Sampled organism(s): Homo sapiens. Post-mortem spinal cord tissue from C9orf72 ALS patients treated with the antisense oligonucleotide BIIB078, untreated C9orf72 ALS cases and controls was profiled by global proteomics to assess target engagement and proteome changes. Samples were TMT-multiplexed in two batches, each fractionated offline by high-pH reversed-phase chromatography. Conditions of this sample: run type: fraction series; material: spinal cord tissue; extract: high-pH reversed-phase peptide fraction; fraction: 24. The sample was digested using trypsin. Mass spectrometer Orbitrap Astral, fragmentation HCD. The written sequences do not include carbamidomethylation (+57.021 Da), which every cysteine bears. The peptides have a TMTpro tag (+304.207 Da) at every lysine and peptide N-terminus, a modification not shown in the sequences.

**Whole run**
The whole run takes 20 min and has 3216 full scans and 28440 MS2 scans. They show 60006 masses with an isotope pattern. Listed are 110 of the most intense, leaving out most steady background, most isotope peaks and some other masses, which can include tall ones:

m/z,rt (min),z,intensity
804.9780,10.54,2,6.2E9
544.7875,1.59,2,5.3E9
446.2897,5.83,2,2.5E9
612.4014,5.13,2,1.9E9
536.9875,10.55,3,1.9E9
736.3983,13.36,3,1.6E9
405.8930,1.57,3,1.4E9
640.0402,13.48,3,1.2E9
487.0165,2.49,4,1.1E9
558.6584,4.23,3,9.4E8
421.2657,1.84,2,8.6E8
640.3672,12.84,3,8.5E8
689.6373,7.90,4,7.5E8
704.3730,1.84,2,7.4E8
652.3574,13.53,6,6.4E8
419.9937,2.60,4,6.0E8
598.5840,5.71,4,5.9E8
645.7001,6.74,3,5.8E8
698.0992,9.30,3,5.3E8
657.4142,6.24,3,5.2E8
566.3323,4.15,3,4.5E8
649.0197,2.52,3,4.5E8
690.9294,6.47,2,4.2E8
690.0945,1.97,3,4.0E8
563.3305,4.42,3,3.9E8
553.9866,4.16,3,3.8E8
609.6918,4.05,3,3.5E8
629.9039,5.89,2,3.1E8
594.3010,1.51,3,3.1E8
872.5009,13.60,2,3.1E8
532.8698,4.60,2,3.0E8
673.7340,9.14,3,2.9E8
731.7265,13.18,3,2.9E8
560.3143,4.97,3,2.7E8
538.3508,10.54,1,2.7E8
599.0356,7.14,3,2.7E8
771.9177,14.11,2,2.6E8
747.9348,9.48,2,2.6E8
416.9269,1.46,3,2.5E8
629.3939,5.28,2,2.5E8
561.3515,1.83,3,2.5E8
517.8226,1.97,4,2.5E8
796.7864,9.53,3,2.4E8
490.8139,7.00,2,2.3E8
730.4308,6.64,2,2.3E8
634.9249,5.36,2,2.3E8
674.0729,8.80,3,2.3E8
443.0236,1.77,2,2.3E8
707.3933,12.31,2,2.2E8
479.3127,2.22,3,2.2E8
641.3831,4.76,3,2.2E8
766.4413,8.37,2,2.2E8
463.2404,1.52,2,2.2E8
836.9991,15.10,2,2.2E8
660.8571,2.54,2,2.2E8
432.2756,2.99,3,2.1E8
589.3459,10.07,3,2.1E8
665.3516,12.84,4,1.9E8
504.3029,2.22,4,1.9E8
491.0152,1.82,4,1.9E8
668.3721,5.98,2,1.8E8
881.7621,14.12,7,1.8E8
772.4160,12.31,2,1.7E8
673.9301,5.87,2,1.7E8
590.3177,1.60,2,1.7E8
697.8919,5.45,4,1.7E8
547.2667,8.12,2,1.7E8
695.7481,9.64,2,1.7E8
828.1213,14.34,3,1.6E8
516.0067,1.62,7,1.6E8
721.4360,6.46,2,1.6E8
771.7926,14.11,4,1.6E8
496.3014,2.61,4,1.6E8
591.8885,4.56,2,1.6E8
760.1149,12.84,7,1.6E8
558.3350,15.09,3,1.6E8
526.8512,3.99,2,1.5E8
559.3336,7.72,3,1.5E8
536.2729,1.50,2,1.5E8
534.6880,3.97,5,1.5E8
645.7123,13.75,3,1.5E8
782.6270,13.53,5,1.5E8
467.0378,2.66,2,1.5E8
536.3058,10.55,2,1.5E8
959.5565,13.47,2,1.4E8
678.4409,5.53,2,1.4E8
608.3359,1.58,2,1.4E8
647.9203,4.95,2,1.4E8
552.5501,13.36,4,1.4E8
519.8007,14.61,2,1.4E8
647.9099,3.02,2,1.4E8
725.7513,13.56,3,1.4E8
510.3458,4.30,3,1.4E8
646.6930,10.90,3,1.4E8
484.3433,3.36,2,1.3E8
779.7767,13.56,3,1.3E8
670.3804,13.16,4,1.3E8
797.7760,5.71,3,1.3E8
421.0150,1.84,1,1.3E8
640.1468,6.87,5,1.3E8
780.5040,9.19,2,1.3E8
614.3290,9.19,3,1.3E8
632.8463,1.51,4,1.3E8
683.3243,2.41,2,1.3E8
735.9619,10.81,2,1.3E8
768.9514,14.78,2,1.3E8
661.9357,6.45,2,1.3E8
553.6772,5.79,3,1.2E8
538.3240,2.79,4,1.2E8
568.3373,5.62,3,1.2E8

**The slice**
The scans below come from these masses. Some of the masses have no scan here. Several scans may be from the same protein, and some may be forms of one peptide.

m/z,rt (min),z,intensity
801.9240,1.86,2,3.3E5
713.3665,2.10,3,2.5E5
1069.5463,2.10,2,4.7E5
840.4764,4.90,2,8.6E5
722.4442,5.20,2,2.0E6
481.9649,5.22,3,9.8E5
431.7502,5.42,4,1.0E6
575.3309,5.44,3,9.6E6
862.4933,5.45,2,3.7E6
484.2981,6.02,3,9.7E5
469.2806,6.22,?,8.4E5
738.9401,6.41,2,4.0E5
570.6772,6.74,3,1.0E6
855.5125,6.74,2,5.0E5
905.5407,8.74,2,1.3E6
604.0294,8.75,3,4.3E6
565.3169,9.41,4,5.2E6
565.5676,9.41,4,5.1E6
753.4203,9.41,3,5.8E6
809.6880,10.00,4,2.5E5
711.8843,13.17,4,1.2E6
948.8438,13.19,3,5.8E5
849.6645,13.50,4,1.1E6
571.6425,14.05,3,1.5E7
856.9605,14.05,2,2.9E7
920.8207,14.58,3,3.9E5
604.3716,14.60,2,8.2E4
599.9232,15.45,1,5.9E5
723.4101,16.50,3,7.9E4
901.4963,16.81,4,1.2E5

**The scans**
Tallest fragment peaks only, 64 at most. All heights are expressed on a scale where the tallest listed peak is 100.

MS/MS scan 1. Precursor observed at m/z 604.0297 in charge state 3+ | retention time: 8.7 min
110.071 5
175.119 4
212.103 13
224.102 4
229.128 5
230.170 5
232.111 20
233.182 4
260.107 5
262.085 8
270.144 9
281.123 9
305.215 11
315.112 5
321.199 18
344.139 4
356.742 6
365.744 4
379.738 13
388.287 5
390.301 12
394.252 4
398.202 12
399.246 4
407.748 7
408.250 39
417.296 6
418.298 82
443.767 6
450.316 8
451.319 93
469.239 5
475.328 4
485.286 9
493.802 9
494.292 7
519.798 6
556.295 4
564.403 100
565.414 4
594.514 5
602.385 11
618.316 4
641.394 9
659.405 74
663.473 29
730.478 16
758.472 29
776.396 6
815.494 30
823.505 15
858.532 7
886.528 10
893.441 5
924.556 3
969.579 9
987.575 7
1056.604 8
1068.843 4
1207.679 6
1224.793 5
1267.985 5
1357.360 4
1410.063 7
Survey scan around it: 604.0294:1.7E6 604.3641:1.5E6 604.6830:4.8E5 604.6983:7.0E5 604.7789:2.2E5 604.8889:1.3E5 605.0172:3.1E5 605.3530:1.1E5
Hits:
1. LPSGVGATCVLK	0.99
Protein: ATP-binding cassette sub-family A member 2 (ABCA2, Q9BZC7)
Peak assignments:
451.319 y1
564.403 y2
663.473 y3
823.505 y4
924.556 y5
418.298 b1
602.385 b3
659.405 b4
758.472 b5
815.494 b6
886.528 b7
987.575 b8
641.394 b4-H2O
969.579 b8-H2O
390.301 a1
730.478 a5
858.532 a7
232.111 int. CV-CO
260.107 int. CV
262.085 int. TC
398.202 int. PSGVG
469.239 int. PSGVGA
305.215 whole tag

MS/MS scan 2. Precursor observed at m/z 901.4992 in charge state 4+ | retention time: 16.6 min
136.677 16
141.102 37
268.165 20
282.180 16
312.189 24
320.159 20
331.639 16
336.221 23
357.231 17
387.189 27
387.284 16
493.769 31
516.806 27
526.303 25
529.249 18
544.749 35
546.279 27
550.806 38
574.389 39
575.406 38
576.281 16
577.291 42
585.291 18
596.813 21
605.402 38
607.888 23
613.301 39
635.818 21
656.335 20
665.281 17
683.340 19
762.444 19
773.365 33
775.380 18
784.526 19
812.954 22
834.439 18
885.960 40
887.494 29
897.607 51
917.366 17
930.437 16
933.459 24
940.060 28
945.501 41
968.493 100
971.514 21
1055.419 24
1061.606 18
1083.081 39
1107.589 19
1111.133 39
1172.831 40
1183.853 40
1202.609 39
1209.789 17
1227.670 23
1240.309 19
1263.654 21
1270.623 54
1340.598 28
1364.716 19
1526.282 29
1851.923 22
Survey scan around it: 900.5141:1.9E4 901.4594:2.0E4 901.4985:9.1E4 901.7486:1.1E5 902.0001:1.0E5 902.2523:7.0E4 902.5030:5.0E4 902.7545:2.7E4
Hits:
1. LGVPLLPLTPAIYTGAVEEPAEVPVPEQGWR	0.60
Protein: Malonate--CoA ligase ACSF3, mitochondrial (ACSF3, Q4G176), if the peptide is right
Peak assignments:
546.279 y4
968.493 y8
574.389 b3
784.526 b5
897.607 b6
529.249 y4-NH3

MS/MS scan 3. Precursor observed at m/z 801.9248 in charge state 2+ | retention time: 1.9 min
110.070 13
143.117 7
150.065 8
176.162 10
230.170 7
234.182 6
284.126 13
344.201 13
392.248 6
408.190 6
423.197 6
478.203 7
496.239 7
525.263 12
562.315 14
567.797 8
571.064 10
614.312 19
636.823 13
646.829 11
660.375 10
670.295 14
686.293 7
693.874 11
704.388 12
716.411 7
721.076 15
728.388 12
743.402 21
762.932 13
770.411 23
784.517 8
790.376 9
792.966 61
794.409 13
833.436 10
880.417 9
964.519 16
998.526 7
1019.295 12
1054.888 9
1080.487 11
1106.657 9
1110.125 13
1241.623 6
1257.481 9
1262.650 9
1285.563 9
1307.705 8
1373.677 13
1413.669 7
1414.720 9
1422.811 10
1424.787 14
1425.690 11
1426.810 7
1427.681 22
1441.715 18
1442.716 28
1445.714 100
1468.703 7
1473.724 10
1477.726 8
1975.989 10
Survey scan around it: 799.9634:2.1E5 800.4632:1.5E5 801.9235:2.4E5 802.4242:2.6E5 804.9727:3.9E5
Hits:
1. GEAAAERPGEAAVA	0.75
Protein: Myristoylated alanine-rich C-kinase substrate (MARCKS, P29966), if the peptide is right
Peak assignments:
614.312 y7
770.411 y8
1241.623 y13
562.315 b3
704.388 b5
833.436 b6
636.823 b10(2+)
1414.720 b12

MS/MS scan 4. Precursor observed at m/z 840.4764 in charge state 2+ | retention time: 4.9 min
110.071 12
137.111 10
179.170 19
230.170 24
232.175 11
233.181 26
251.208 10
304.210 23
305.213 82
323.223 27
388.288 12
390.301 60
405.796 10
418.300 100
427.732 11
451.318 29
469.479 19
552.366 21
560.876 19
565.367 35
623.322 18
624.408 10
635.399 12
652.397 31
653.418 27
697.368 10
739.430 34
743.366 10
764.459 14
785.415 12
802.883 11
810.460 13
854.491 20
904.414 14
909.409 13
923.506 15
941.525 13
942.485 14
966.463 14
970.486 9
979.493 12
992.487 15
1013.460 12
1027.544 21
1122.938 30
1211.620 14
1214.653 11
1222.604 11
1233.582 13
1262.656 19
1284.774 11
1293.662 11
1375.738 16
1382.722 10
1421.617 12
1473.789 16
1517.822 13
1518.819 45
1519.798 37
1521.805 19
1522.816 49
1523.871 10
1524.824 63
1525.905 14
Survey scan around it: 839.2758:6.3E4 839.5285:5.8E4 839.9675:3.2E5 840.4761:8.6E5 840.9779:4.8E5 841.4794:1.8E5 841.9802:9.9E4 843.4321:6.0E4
Hits:
1. LFSSSSNTTK	0.99
Protein: C-Jun-amino-terminal kinase-interacting protein 4 (SPAG9, O60271)
Peak assignments:
451.318 y1
552.366 y2
653.418 y3
854.491 y5
941.525 y6
1262.656 y9
418.300 b1
565.367 b2
652.397 b3
739.430 b4
1027.544 b7
635.399 y3-H2O
923.506 y6-H2O
623.322 y9-NH3(2+)
1211.620 b9-H2O
390.301 a1
624.408 a3
305.213 whole tag

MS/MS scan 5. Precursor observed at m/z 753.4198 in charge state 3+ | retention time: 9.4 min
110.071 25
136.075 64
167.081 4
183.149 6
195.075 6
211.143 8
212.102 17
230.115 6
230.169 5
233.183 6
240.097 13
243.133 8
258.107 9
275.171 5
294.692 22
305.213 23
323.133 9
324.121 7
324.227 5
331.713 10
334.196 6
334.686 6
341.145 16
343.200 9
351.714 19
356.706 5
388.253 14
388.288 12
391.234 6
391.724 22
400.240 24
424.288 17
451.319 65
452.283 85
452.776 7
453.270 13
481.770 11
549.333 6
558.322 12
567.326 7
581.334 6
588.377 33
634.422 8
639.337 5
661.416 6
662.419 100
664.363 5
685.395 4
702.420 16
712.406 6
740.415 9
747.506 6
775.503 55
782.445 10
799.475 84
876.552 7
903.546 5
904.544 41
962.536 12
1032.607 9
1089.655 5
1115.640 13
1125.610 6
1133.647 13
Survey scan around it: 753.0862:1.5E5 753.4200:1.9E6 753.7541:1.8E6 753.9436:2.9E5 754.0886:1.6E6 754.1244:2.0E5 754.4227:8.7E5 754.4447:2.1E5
Hits:
1. FPLIEQTYYPNHK	0.99
Protein: Synapsin-2 (SYN2, Q92777)
Peak assignments:
451.319 y1
588.377 y2
294.692 y2(2+)
702.420 y3
351.714 y3(2+)
799.475 y4
400.240 y4(2+)
962.536 y5
481.770 y5(2+)
452.283 b1
549.333 b2
662.419 b3
775.503 b4
904.544 b5
1032.607 b6
1133.647 b7
685.395 y3-NH3
343.200 y3-NH3(2+)
782.445 y4-NH3
391.724 y4-NH3(2+)
1115.640 b7-H2O
424.288 a1
634.422 a3
747.506 a4
876.552 a5
183.149 int. PL-CO
211.143 int. PL
212.102 int. PN
230.115 int. QT
240.097 int. EQ-H2O
243.133 int. IE
258.107 int. EQ
324.227 int. PLI
453.270 int. PLIE
110.071 imm. H
136.075 imm. Y
305.213 whole tag

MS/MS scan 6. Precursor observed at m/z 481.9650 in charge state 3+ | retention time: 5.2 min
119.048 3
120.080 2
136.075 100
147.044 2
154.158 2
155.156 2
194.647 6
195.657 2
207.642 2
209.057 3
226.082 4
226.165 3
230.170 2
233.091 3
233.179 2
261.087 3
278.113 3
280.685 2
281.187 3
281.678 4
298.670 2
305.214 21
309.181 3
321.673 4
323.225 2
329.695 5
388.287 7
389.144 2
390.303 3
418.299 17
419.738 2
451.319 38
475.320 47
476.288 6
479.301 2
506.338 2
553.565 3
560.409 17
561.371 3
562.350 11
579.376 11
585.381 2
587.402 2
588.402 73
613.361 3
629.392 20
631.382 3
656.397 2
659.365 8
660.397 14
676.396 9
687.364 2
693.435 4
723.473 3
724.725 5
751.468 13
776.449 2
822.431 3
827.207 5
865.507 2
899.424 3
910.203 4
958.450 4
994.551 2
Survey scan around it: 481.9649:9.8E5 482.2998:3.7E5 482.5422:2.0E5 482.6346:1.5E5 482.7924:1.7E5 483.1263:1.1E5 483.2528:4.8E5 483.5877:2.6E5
Hits:
1. IGLYNQK	0.99
Protein: Synaptic vesicle membrane protein VAT-1 homolog-like (VAT1L, Q9HCJ6)
Peak assignments:
451.319 y1
226.165 y1(2+)
579.376 y2
693.435 y3
418.299 b1
475.320 b2
588.402 b3
751.468 b4
865.507 b5
561.371 y2-H2O
562.350 y2-NH3
281.678 y2-NH3(2+)
676.396 y3-NH3
390.303 a1
560.409 a3
723.473 a4
476.288 precursor-NH3(3+)
278.113 int. YN
136.075 imm. Y
305.214 whole tag

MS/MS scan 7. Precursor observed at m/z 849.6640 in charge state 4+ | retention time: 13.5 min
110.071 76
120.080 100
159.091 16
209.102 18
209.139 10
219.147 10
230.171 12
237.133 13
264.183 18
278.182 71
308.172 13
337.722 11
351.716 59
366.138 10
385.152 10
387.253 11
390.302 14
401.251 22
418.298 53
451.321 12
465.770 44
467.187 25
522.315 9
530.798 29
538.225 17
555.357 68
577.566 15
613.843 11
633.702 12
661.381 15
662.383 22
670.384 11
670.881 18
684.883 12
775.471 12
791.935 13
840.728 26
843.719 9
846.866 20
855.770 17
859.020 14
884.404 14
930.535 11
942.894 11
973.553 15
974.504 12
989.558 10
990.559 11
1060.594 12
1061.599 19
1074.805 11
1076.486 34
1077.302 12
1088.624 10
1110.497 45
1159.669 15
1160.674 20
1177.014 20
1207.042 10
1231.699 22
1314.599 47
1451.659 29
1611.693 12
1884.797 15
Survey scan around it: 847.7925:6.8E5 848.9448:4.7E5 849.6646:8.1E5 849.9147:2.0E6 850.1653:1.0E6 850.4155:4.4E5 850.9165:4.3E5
Hits:
1. LHFVELGSGPAVCLCHGFPESWYSWR	0.99
Protein: Bifunctional epoxide hydrolase 2 (EPHX2, P34913)
Peak assignments:
884.404 y6
1110.497 y8
1314.599 y10
1451.659 y11
1611.693 y12
1884.797 y14
942.894 y14(2+)
1076.486 y17(2+)
1177.014 y20(2+)
418.298 b1
555.357 b2
278.182 b2(2+)
351.716 b3(2+)
401.251 b4(2+)
930.535 b5
465.770 b5(2+)
522.315 b6(2+)
613.843 b9-H2O(2+)
390.302 a1
110.071 imm. H
120.080 imm. F
159.091 imm. W

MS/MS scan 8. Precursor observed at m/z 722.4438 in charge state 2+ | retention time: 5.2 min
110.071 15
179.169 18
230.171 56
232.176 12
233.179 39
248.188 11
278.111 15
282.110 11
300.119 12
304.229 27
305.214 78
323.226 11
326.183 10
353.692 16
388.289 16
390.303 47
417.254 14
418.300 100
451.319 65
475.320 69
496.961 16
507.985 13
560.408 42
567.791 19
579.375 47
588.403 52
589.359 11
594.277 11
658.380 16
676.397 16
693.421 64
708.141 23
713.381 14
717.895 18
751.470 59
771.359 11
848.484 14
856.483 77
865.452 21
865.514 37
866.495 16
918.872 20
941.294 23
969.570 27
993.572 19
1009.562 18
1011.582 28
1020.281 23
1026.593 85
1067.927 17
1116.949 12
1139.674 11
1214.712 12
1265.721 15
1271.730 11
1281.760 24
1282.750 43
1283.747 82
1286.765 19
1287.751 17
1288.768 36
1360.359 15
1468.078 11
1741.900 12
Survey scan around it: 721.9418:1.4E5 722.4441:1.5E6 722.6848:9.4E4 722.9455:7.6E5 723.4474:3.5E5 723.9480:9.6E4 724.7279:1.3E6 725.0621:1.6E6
The same neutral mass as scan 6, in a different charge state and at about the same time. Shared peaks include that scan's b1, b2, b3, b4, b5, y1, y2 and y3.
Hits:
1. IGLYNQK	0.99
Protein: Synaptic vesicle membrane protein VAT-1 homolog-like (VAT1L, Q9HCJ6)
Peak assignments:
451.319 y1
579.375 y2
693.421 y3
856.483 y4
969.570 y5
1026.593 y6
418.300 b1
475.320 b2
588.403 b3
751.470 b4
865.514 b5
993.572 b6
676.397 y3-NH3
1009.562 y6-NH3
848.484 b5-NH3
390.303 a1
560.408 a3
278.111 int. YN
305.214 whole tag

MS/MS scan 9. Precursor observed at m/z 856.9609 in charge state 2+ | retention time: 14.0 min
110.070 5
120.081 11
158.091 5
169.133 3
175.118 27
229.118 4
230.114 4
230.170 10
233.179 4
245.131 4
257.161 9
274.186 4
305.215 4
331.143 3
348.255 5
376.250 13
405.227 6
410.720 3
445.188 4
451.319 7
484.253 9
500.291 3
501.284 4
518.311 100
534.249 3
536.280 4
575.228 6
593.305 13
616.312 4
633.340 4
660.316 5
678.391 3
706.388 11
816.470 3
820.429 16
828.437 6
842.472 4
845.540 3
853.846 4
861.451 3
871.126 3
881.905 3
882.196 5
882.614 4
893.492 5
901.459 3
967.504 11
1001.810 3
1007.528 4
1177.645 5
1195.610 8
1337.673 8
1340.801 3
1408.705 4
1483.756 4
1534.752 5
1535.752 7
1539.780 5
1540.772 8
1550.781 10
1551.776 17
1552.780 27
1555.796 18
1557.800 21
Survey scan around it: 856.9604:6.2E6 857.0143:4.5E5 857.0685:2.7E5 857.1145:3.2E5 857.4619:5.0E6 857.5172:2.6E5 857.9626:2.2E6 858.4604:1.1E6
Hits:
1. ACGLNFIDLMVR	0.99
Protein: Synaptic vesicle membrane protein VAT-1 homolog-like (VAT1L, Q9HCJ6)
Peak assignments:
175.118 y1
274.186 y2
405.227 y3
518.311 y4
633.340 y5
893.492 y7
1007.528 y8
1177.645 y10
1337.673 y11
376.250 b1
536.280 b2
593.305 b3
706.388 b4
820.429 b5
967.504 b6
1195.610 b8
158.091 y1-NH3
257.161 y2-NH3
501.284 y4-NH3
616.312 y5-NH3
348.255 a1
678.391 a4
229.118 int. ID
245.131 int. LM
331.143 int. CGL
445.188 int. CGLN
120.081 imm. F
305.215 whole tag

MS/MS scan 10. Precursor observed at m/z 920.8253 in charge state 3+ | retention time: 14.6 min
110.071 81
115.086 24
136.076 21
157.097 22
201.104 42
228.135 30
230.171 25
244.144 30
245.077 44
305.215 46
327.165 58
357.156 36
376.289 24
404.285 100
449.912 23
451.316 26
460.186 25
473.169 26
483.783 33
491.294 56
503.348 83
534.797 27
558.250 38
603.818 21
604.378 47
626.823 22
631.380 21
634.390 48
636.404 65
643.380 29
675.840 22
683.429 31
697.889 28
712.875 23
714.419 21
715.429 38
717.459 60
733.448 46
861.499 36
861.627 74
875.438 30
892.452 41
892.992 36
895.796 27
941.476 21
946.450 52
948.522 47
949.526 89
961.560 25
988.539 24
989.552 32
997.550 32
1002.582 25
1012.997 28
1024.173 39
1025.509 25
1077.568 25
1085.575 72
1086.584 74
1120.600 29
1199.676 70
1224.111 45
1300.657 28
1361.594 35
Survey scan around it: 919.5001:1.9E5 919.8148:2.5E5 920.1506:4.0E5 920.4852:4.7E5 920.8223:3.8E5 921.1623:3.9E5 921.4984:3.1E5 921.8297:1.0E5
Hits:
1. WLLYPMQVELEGGQGPGQK and a sodium ion in place of a proton (+21.982 Da), position not fixed by the fragments	0.40
Protein: Integrin alpha-7 (ITGA7, Q13683), if the peptide is right
Peak assignments:
451.316 y1
636.404 y3
733.448 y4
892.452 y14(2+)
491.294 b1
604.378 b2
717.459 b3
136.076 imm. Y
305.215 whole tag

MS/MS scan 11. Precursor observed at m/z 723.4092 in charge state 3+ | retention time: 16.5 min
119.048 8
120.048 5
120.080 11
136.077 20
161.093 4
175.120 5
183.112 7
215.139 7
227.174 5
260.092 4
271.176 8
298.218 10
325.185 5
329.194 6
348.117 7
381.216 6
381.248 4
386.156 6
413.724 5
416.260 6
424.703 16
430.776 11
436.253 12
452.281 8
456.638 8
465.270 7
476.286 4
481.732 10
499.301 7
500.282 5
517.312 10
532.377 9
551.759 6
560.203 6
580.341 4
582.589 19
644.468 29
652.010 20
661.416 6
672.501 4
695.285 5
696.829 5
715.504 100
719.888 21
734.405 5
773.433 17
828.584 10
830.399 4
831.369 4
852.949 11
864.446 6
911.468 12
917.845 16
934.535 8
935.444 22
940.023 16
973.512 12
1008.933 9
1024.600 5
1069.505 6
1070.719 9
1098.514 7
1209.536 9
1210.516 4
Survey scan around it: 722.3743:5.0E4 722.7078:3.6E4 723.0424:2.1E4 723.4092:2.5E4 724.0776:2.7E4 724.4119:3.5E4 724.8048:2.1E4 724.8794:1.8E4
Hits:
1. LLLALLEYSDSETQLR	0.99
Protein: Phosphatidylinositol 3,4,5-trisphosphate-dependent Rac exchanger 2 protein (PREX2, Q70Z35)
Peak assignments:
175.120 y1
416.260 y3
517.312 y4
424.703 y7(2+)
935.444 y8
1098.514 y9
644.468 b3
715.504 b4
828.584 b5
1070.719 b7
271.176 y2-NH3
499.301 y4-H2O
500.282 y4-NH3
830.399 y7-H2O
831.369 y7-NH3
1209.536 y10-H2O
1210.516 y10-NH3
227.174 int. LL
136.077 imm. Y

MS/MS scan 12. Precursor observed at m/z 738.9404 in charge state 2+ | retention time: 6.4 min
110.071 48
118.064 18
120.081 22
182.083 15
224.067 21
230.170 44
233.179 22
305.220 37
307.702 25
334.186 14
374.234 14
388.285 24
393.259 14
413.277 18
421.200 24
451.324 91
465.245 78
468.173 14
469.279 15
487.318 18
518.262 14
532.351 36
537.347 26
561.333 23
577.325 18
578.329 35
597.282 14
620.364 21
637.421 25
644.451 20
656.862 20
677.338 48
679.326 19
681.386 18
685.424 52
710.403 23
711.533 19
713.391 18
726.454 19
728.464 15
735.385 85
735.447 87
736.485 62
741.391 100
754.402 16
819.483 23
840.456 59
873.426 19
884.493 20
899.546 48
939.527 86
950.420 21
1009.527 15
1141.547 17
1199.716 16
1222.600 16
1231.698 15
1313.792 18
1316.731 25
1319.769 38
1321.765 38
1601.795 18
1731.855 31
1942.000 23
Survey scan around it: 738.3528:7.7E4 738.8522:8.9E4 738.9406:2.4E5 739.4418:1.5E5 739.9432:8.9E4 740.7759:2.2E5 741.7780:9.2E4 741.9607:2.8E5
Hits:
1. CLYVVSK	0.99
Protein: Carnitine O-palmitoyltransferase 1, liver isoform (CPT1A, P50416)
Peak assignments:
451.324 y1
637.421 y3
736.485 y4
899.546 y5
465.245 b1
578.329 b2
741.391 b3
840.456 b4
939.527 b5
713.391 a3

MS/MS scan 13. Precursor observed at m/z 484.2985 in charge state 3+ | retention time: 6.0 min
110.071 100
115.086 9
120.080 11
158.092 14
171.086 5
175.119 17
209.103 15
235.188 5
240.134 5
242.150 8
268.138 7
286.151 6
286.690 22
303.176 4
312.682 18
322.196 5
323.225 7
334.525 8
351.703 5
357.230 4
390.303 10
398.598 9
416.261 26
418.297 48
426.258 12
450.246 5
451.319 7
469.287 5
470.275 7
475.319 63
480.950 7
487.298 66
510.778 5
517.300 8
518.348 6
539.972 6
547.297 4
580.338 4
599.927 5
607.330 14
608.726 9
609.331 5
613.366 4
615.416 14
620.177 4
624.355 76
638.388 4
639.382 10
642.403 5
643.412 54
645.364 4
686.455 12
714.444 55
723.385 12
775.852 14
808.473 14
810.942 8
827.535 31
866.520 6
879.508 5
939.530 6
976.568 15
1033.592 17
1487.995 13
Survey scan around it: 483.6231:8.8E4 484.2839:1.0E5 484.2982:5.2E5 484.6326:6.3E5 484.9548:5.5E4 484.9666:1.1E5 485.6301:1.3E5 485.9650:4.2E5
Hits:
1. LGPAALHALGAR	0.99
Protein: ATPase family gene 2 protein homolog B (AFG2B, Q9BVQ7)
Peak assignments:
175.119 y1
303.176 y3
416.261 y4
487.298 y5
624.355 y6
312.682 y6(2+)
808.473 y8
879.508 y9
976.568 y10
1033.592 y11
517.300 y11(2+)
418.297 b1
475.319 b2
643.412 b4
714.444 b5
827.535 b6
158.092 y1-NH3
286.151 y3-NH3
470.275 y5-NH3
607.330 y6-NH3
390.303 a1
615.416 a4
686.455 a5
209.103 int. HA
240.134 int. PAA
242.150 int. ALG
110.071 imm. H

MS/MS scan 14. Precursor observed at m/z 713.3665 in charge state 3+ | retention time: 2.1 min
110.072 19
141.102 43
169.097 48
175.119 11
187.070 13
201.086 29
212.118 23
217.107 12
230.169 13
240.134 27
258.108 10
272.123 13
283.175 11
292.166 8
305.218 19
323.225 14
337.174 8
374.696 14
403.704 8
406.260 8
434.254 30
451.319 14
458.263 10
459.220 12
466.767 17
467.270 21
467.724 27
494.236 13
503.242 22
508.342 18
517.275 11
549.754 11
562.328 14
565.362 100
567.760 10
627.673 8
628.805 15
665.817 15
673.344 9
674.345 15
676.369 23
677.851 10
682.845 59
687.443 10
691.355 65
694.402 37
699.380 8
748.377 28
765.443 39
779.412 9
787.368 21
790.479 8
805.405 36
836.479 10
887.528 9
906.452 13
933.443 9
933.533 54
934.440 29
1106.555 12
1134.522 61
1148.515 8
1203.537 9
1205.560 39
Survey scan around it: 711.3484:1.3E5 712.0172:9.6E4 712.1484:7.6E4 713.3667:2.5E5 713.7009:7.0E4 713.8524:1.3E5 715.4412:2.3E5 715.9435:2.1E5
Hits:
1. EAGEGGEAEAPAAEGGK	0.99
Protein: Myristoylated alanine-rich C-kinase substrate (MARCKS, P29966)
Peak assignments:
451.319 y1
508.342 y2
565.362 y3
694.402 y4
765.443 y5
836.479 y6
933.533 y7
467.270 y7(2+)
434.254 b1
691.355 b4
748.377 b5
805.405 b6
934.440 b7
1134.522 b9
1205.560 b10
458.263 y7-H2O(2+)
673.344 b4-H2O
406.260 a1
906.452 a7
141.102 int. AP-CO
169.097 int. AP
187.070 int. GE
201.086 int. EA
240.134 int. APA
258.108 int. AGE
272.123 int. AEA

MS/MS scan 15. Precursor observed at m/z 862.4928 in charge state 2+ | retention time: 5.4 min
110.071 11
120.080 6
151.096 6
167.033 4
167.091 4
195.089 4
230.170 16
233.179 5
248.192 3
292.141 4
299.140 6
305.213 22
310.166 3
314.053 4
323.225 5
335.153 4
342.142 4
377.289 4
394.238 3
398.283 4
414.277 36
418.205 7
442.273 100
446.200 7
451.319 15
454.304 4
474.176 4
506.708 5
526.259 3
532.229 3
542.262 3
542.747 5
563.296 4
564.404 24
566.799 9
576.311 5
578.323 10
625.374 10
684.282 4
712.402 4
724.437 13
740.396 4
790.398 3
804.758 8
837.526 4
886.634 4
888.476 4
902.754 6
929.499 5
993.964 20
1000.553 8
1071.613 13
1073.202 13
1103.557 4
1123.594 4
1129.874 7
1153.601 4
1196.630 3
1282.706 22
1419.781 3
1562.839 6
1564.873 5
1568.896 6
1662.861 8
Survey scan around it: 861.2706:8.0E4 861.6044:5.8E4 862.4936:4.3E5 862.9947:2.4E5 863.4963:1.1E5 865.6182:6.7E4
Hits:
1. HPNSFICLK	0.99
Protein: Mimecan (OGN, P20774)
Peak assignments:
451.319 y1
564.404 y2
724.437 y3
837.526 y4
1071.613 y6
1282.706 y8
442.273 b1
740.396 b4
1000.553 b6
414.277 a1
625.374 a3
712.402 a4
446.200 int. PNSF
110.071 imm. H
120.080 imm. F
305.213 whole tag

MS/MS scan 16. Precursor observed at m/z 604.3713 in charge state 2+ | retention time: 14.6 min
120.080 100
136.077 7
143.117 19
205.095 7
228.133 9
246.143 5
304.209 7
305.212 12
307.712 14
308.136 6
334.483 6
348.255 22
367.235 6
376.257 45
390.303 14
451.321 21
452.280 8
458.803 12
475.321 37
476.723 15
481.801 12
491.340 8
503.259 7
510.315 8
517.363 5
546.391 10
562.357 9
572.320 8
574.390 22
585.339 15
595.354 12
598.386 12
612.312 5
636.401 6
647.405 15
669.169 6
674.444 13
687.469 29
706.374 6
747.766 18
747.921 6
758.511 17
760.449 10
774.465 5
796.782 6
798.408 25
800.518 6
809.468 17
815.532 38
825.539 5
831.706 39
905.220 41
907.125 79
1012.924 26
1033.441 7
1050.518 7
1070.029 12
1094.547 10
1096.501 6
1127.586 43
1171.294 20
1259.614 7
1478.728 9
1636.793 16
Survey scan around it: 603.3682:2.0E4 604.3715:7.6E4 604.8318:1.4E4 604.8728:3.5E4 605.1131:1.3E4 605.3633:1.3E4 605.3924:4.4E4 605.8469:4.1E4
Hits:
1. AVVLAGFGGL	0.99
Protein: Synaptic vesicle membrane protein VAT-1 homolog-like (VAT1L, Q9HCJ6)
Peak assignments:
246.143 y3
376.257 b1
475.321 b2
574.390 b3
687.469 b4
758.511 b5
815.532 b6
228.133 y3-H2O
348.255 a1
546.391 a3
120.080 imm. F
305.212 whole tag

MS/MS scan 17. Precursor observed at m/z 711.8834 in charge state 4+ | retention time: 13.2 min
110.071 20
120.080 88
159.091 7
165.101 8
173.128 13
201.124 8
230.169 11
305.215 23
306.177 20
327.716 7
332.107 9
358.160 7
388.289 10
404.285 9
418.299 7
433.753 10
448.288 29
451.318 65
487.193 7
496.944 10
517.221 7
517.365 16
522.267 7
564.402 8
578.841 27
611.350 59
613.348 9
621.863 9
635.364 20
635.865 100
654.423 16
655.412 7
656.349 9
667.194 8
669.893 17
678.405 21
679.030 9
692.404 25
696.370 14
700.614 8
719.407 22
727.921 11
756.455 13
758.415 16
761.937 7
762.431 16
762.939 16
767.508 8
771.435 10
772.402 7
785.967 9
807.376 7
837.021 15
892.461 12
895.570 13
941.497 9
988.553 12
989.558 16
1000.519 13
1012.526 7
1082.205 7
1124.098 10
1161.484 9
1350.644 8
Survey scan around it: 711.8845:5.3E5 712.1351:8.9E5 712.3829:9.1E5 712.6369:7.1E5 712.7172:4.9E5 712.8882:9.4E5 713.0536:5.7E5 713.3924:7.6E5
Hits:
1. VIHLQFNNIASITDDTFCK	0.99
Protein: Mimecan (OGN, P20774)
Peak assignments:
451.318 y1
611.350 y2
306.177 y2(2+)
758.415 y3
404.285 b1
517.365 b2
654.423 b3
327.716 b3(2+)
767.508 b4
895.570 b5
448.288 b5(2+)
578.841 b7(2+)
635.865 b8(2+)
692.404 b9(2+)
727.921 b10(2+)
771.435 b11(2+)
719.407 b10-NH3(2+)
762.431 b11-H2O(2+)
173.128 int. SI-CO
201.124 int. SI
332.107 int. TDD
110.071 imm. H
120.080 imm. F
305.215 whole tag
762.939 b11-H2O(2+) isotope

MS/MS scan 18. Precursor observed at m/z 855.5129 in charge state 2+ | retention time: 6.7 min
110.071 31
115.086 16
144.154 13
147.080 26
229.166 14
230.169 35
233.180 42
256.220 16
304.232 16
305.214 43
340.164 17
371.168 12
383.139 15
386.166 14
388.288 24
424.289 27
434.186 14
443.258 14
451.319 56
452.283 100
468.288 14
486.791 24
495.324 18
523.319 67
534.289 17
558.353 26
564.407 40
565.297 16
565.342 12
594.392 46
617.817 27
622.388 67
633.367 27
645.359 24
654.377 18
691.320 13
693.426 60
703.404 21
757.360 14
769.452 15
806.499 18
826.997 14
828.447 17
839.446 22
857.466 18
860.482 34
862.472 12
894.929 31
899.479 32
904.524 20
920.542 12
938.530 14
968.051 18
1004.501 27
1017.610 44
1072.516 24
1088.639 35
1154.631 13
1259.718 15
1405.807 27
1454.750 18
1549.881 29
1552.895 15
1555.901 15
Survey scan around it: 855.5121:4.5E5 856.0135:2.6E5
Hits:
1. FAVAPNQNLK	0.99
Protein: Collagen alpha-2(VI) chain (COL6A2, P12110)
Peak assignments:
451.319 y1
564.407 y2
806.499 y4
920.542 y5
1017.610 y6
1088.639 y7
452.283 b1
523.319 b2
622.388 b3
693.426 b4
904.524 b6
1259.718 b9
424.289 a1
495.324 a2
594.392 a3
340.164 int. PNQ
305.214 whole tag

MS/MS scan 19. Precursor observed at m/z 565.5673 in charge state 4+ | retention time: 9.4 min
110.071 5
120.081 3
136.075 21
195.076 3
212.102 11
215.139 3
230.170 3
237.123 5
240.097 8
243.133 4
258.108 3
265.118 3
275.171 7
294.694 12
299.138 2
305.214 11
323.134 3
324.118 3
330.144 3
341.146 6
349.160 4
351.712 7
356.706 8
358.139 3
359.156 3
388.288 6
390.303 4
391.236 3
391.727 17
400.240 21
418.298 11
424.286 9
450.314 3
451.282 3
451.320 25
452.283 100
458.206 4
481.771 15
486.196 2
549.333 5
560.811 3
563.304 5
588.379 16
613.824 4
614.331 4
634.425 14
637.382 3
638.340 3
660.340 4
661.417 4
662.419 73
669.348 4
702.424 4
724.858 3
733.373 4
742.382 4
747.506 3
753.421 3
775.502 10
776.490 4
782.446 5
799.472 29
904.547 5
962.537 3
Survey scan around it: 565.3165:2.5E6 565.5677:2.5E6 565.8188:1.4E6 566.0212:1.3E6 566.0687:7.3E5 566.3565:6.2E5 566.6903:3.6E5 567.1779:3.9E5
Hits:
1. FPLIEQTYYPNHK picked at isotope +1	0.99
Protein: Synapsin-2 (SYN2, Q92777)
Peak assignments:
451.320 y1
588.379 y2
294.694 y2(2+)
702.424 y3
351.712 y3(2+)
799.472 y4
400.240 y4(2+)
962.537 y5
481.771 y5(2+)
563.304 y6(2+)
613.824 y7(2+)
742.382 y9(2+)
452.283 b1
549.333 b2
662.419 b3
775.502 b4
904.547 b5
782.446 y4-NH3
391.727 y4-NH3(2+)
669.348 y8-NH3(2+)
733.373 y9-H2O(2+)
424.286 a1
634.425 a3
747.506 a4
560.811 precursor-H2O(4+)
753.421 precursor(3+)
212.102 int. PN
215.139 int. IE-CO
237.123 int. TY-CO
240.097 int. EQ-H2O
243.133 int. IE
258.108 int. EQ
265.118 int. TY
341.146 int. EQT-H2O
349.160 int. PNH
359.156 int. EQT
110.071 imm. H
120.081 imm. F
136.075 imm. Y
305.214 whole tag
614.331 y7(2+) isotope

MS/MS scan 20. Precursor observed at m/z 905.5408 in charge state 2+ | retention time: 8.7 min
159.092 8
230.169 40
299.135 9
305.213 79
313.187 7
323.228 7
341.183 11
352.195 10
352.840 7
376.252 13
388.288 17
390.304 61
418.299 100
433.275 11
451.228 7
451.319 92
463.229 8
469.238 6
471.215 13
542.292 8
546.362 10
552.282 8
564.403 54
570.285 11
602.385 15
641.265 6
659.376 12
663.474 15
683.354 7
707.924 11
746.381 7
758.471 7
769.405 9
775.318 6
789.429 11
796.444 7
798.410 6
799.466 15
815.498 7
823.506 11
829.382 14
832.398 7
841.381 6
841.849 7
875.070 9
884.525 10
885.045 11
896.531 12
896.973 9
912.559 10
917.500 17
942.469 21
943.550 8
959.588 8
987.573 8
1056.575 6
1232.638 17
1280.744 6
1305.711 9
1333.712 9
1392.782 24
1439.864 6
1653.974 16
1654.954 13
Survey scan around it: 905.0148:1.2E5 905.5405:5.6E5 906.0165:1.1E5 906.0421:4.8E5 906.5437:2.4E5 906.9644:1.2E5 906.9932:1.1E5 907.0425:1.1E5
The same neutral mass as scan 1, in a different charge state and at about the same time. The peaks in common include scan 1's b3, b5, b6, b8, y1, y2, y3 and y4.
Hits:
1. LPSGVGATCVLK	0.99
Protein: ATP-binding cassette sub-family A member 2 (ABCA2, Q9BZC7)
Peak assignments:
451.319 y1
564.403 y2
663.474 y3
823.506 y4
1392.782 y11
418.299 b1
602.385 b3
758.471 b5
815.498 b6
987.573 b8
390.304 a1
959.588 a8
896.531 precursor-H2O(2+)
341.183 int. PSGV
469.238 int. PSGVGA
305.213 whole tag

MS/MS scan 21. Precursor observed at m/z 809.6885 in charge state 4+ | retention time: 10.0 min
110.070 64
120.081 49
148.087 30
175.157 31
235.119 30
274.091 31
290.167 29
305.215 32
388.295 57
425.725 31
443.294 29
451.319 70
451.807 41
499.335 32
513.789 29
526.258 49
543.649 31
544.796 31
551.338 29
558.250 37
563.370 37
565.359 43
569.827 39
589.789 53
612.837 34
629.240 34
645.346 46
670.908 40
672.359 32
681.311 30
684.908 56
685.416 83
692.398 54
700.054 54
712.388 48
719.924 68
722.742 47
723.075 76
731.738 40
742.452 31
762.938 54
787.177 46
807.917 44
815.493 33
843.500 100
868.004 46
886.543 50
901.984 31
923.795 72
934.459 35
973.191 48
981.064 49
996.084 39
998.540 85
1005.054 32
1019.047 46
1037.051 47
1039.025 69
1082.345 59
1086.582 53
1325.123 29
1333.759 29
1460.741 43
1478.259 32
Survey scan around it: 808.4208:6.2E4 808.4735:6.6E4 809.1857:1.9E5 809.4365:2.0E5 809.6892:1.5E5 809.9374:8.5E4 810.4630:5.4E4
Hits:
1. KFIQENIFGICPHMTEDNK picked at isotope +2	0.70
Protein: Protein disulfide-isomerase A3 (PDIA3, P30101), if the peptide is right
Peak assignments:
451.319 y1
565.359 y2
589.789 y7(2+)
499.335 b3(2+)
563.370 b4(2+)
684.908 b6(2+)
843.500 b9(2+)
731.738 b13(3+)
110.070 imm. H
120.081 imm. F
305.215 whole tag

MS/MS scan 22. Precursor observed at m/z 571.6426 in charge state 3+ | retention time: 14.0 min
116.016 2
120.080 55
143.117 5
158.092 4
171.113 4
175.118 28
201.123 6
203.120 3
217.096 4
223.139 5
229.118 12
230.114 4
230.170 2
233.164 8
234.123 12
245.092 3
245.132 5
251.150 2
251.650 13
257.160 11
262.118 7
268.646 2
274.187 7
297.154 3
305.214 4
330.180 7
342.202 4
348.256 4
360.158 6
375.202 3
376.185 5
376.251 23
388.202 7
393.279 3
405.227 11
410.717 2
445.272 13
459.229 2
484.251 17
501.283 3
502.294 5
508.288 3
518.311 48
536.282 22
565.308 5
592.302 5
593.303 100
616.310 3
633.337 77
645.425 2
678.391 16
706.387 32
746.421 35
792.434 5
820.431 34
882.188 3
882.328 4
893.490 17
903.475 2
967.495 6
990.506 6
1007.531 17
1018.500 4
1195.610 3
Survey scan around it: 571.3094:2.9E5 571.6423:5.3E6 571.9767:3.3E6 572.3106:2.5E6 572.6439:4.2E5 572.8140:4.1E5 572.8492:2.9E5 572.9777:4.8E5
Same neutral mass as scan 9, in a different charge state and at about the same time. Recurring here: that scan's b8, y1, y2, y3, y4, y5, y7 and y8.
Hits:
1. ACGLNFIDLMVR	0.99
Protein: Synaptic vesicle membrane protein VAT-1 homolog-like (VAT1L, Q9HCJ6)
Peak assignments:
175.118 y1
274.187 y2
405.227 y3
203.120 y3(2+)
518.311 y4
633.337 y5
746.421 y6
893.490 y7
1007.531 y8
376.251 b1
536.282 b2
593.303 b3
706.387 b4
820.431 b5
967.495 b6
1195.610 b8
158.092 y1-NH3
257.160 y2-NH3
388.202 y3-NH3
501.283 y4-NH3
616.310 y5-NH3
990.506 y8-NH3
348.256 a1
508.288 a2
565.308 a3
678.391 a4
792.434 a5
143.117 int. GL-CO
171.113 int. GL
201.123 int. ID-CO
229.118 int. ID
234.123 int. NF-CO
245.132 int. LM
262.118 int. NF
342.202 int. IDL
360.158 int. DLM
375.202 int. LNF
376.185 int. FID
459.229 int. DLMV
120.080 imm. F
305.214 whole tag

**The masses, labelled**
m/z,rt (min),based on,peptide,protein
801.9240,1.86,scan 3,GEAAAERPGEAAVA (uncertain),"MARCKS, if the peptide is right"
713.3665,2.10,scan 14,EAGEGGEAEAPAAEGGK,MARCKS
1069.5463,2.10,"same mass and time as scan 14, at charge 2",EAGEGGEAEAPAAEGGK,MARCKS
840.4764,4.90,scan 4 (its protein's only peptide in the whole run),LFSSSSNTTK,SPAG9 (rests on one peptide)
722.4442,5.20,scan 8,IGLYNQK,VAT1L
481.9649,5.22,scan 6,IGLYNQK,VAT1L
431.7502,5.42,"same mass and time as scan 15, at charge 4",HPNSFICLK,OGN
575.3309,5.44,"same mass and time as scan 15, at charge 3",HPNSFICLK,OGN
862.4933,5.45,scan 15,HPNSFICLK,OGN
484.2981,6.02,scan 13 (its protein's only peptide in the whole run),LGPAALHALGAR,AFG2B (rests on one peptide)
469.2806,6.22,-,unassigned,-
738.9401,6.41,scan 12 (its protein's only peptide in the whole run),CLYVVSK,CPT1A (rests on one peptide)
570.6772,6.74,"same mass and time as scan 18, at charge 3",FAVAPNQNLK,COL6A2
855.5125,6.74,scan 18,FAVAPNQNLK,COL6A2
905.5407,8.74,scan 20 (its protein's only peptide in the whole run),LPSGVGATCVLK,ABCA2 (rests on one peptide)
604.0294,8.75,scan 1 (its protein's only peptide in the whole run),LPSGVGATCVLK,ABCA2 (rests on one peptide)
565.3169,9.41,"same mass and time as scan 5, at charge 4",FPLIEQTYYPNHK,SYN2
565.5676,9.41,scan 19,FPLIEQTYYPNHK picked at isotope +1,SYN2
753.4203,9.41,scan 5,FPLIEQTYYPNHK,SYN2
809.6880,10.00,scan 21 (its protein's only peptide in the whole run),KFIQENIFGICPHMTEDNK picked at isotope +2 (uncertain),"PDIA3, if the peptide is right (rests on one peptide)"
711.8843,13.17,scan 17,VIHLQFNNIASITDDTFCK,OGN
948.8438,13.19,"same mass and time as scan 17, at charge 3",VIHLQFNNIASITDDTFCK,OGN
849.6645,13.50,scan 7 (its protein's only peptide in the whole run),LHFVELGSGPAVCLCHGFPESWYSWR,EPHX2 (rests on one peptide)
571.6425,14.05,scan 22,ACGLNFIDLMVR,VAT1L
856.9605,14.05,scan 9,ACGLNFIDLMVR,VAT1L
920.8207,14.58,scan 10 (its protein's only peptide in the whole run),WLLYPMQVELEGGQGPGQK + a sodium ion in place of a proton (+21.982 Da) (site open) (only a guess),"ITGA7, if the peptide is right (rests on one peptide)"
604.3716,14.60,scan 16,AVVLAGFGGL,VAT1L
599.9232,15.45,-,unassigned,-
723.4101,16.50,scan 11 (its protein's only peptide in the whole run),LLLALLEYSDSETQLR,PREX2 (rests on one peptide)
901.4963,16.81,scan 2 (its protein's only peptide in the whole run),LGVPLLPLTPAIYTGAVEEPAEVPVPEQGWR (uncertain),"ACSF3, if the peptide is right (rests on one peptide)"

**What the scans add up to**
- Scans 6, 8, 9, 16 and 22: 3 peptides of Synaptic vesicle membrane protein VAT-1 homolog-like (VAT1L, Q9HCJ6). These scans cover residues 44-53, 77-88 and 339-345 of its 419 residues.
- Scans 15 and 17: 2 peptides of Mimecan (OGN, P20774). These scans cover residues 238-256 and 282-290 of its 298 residues.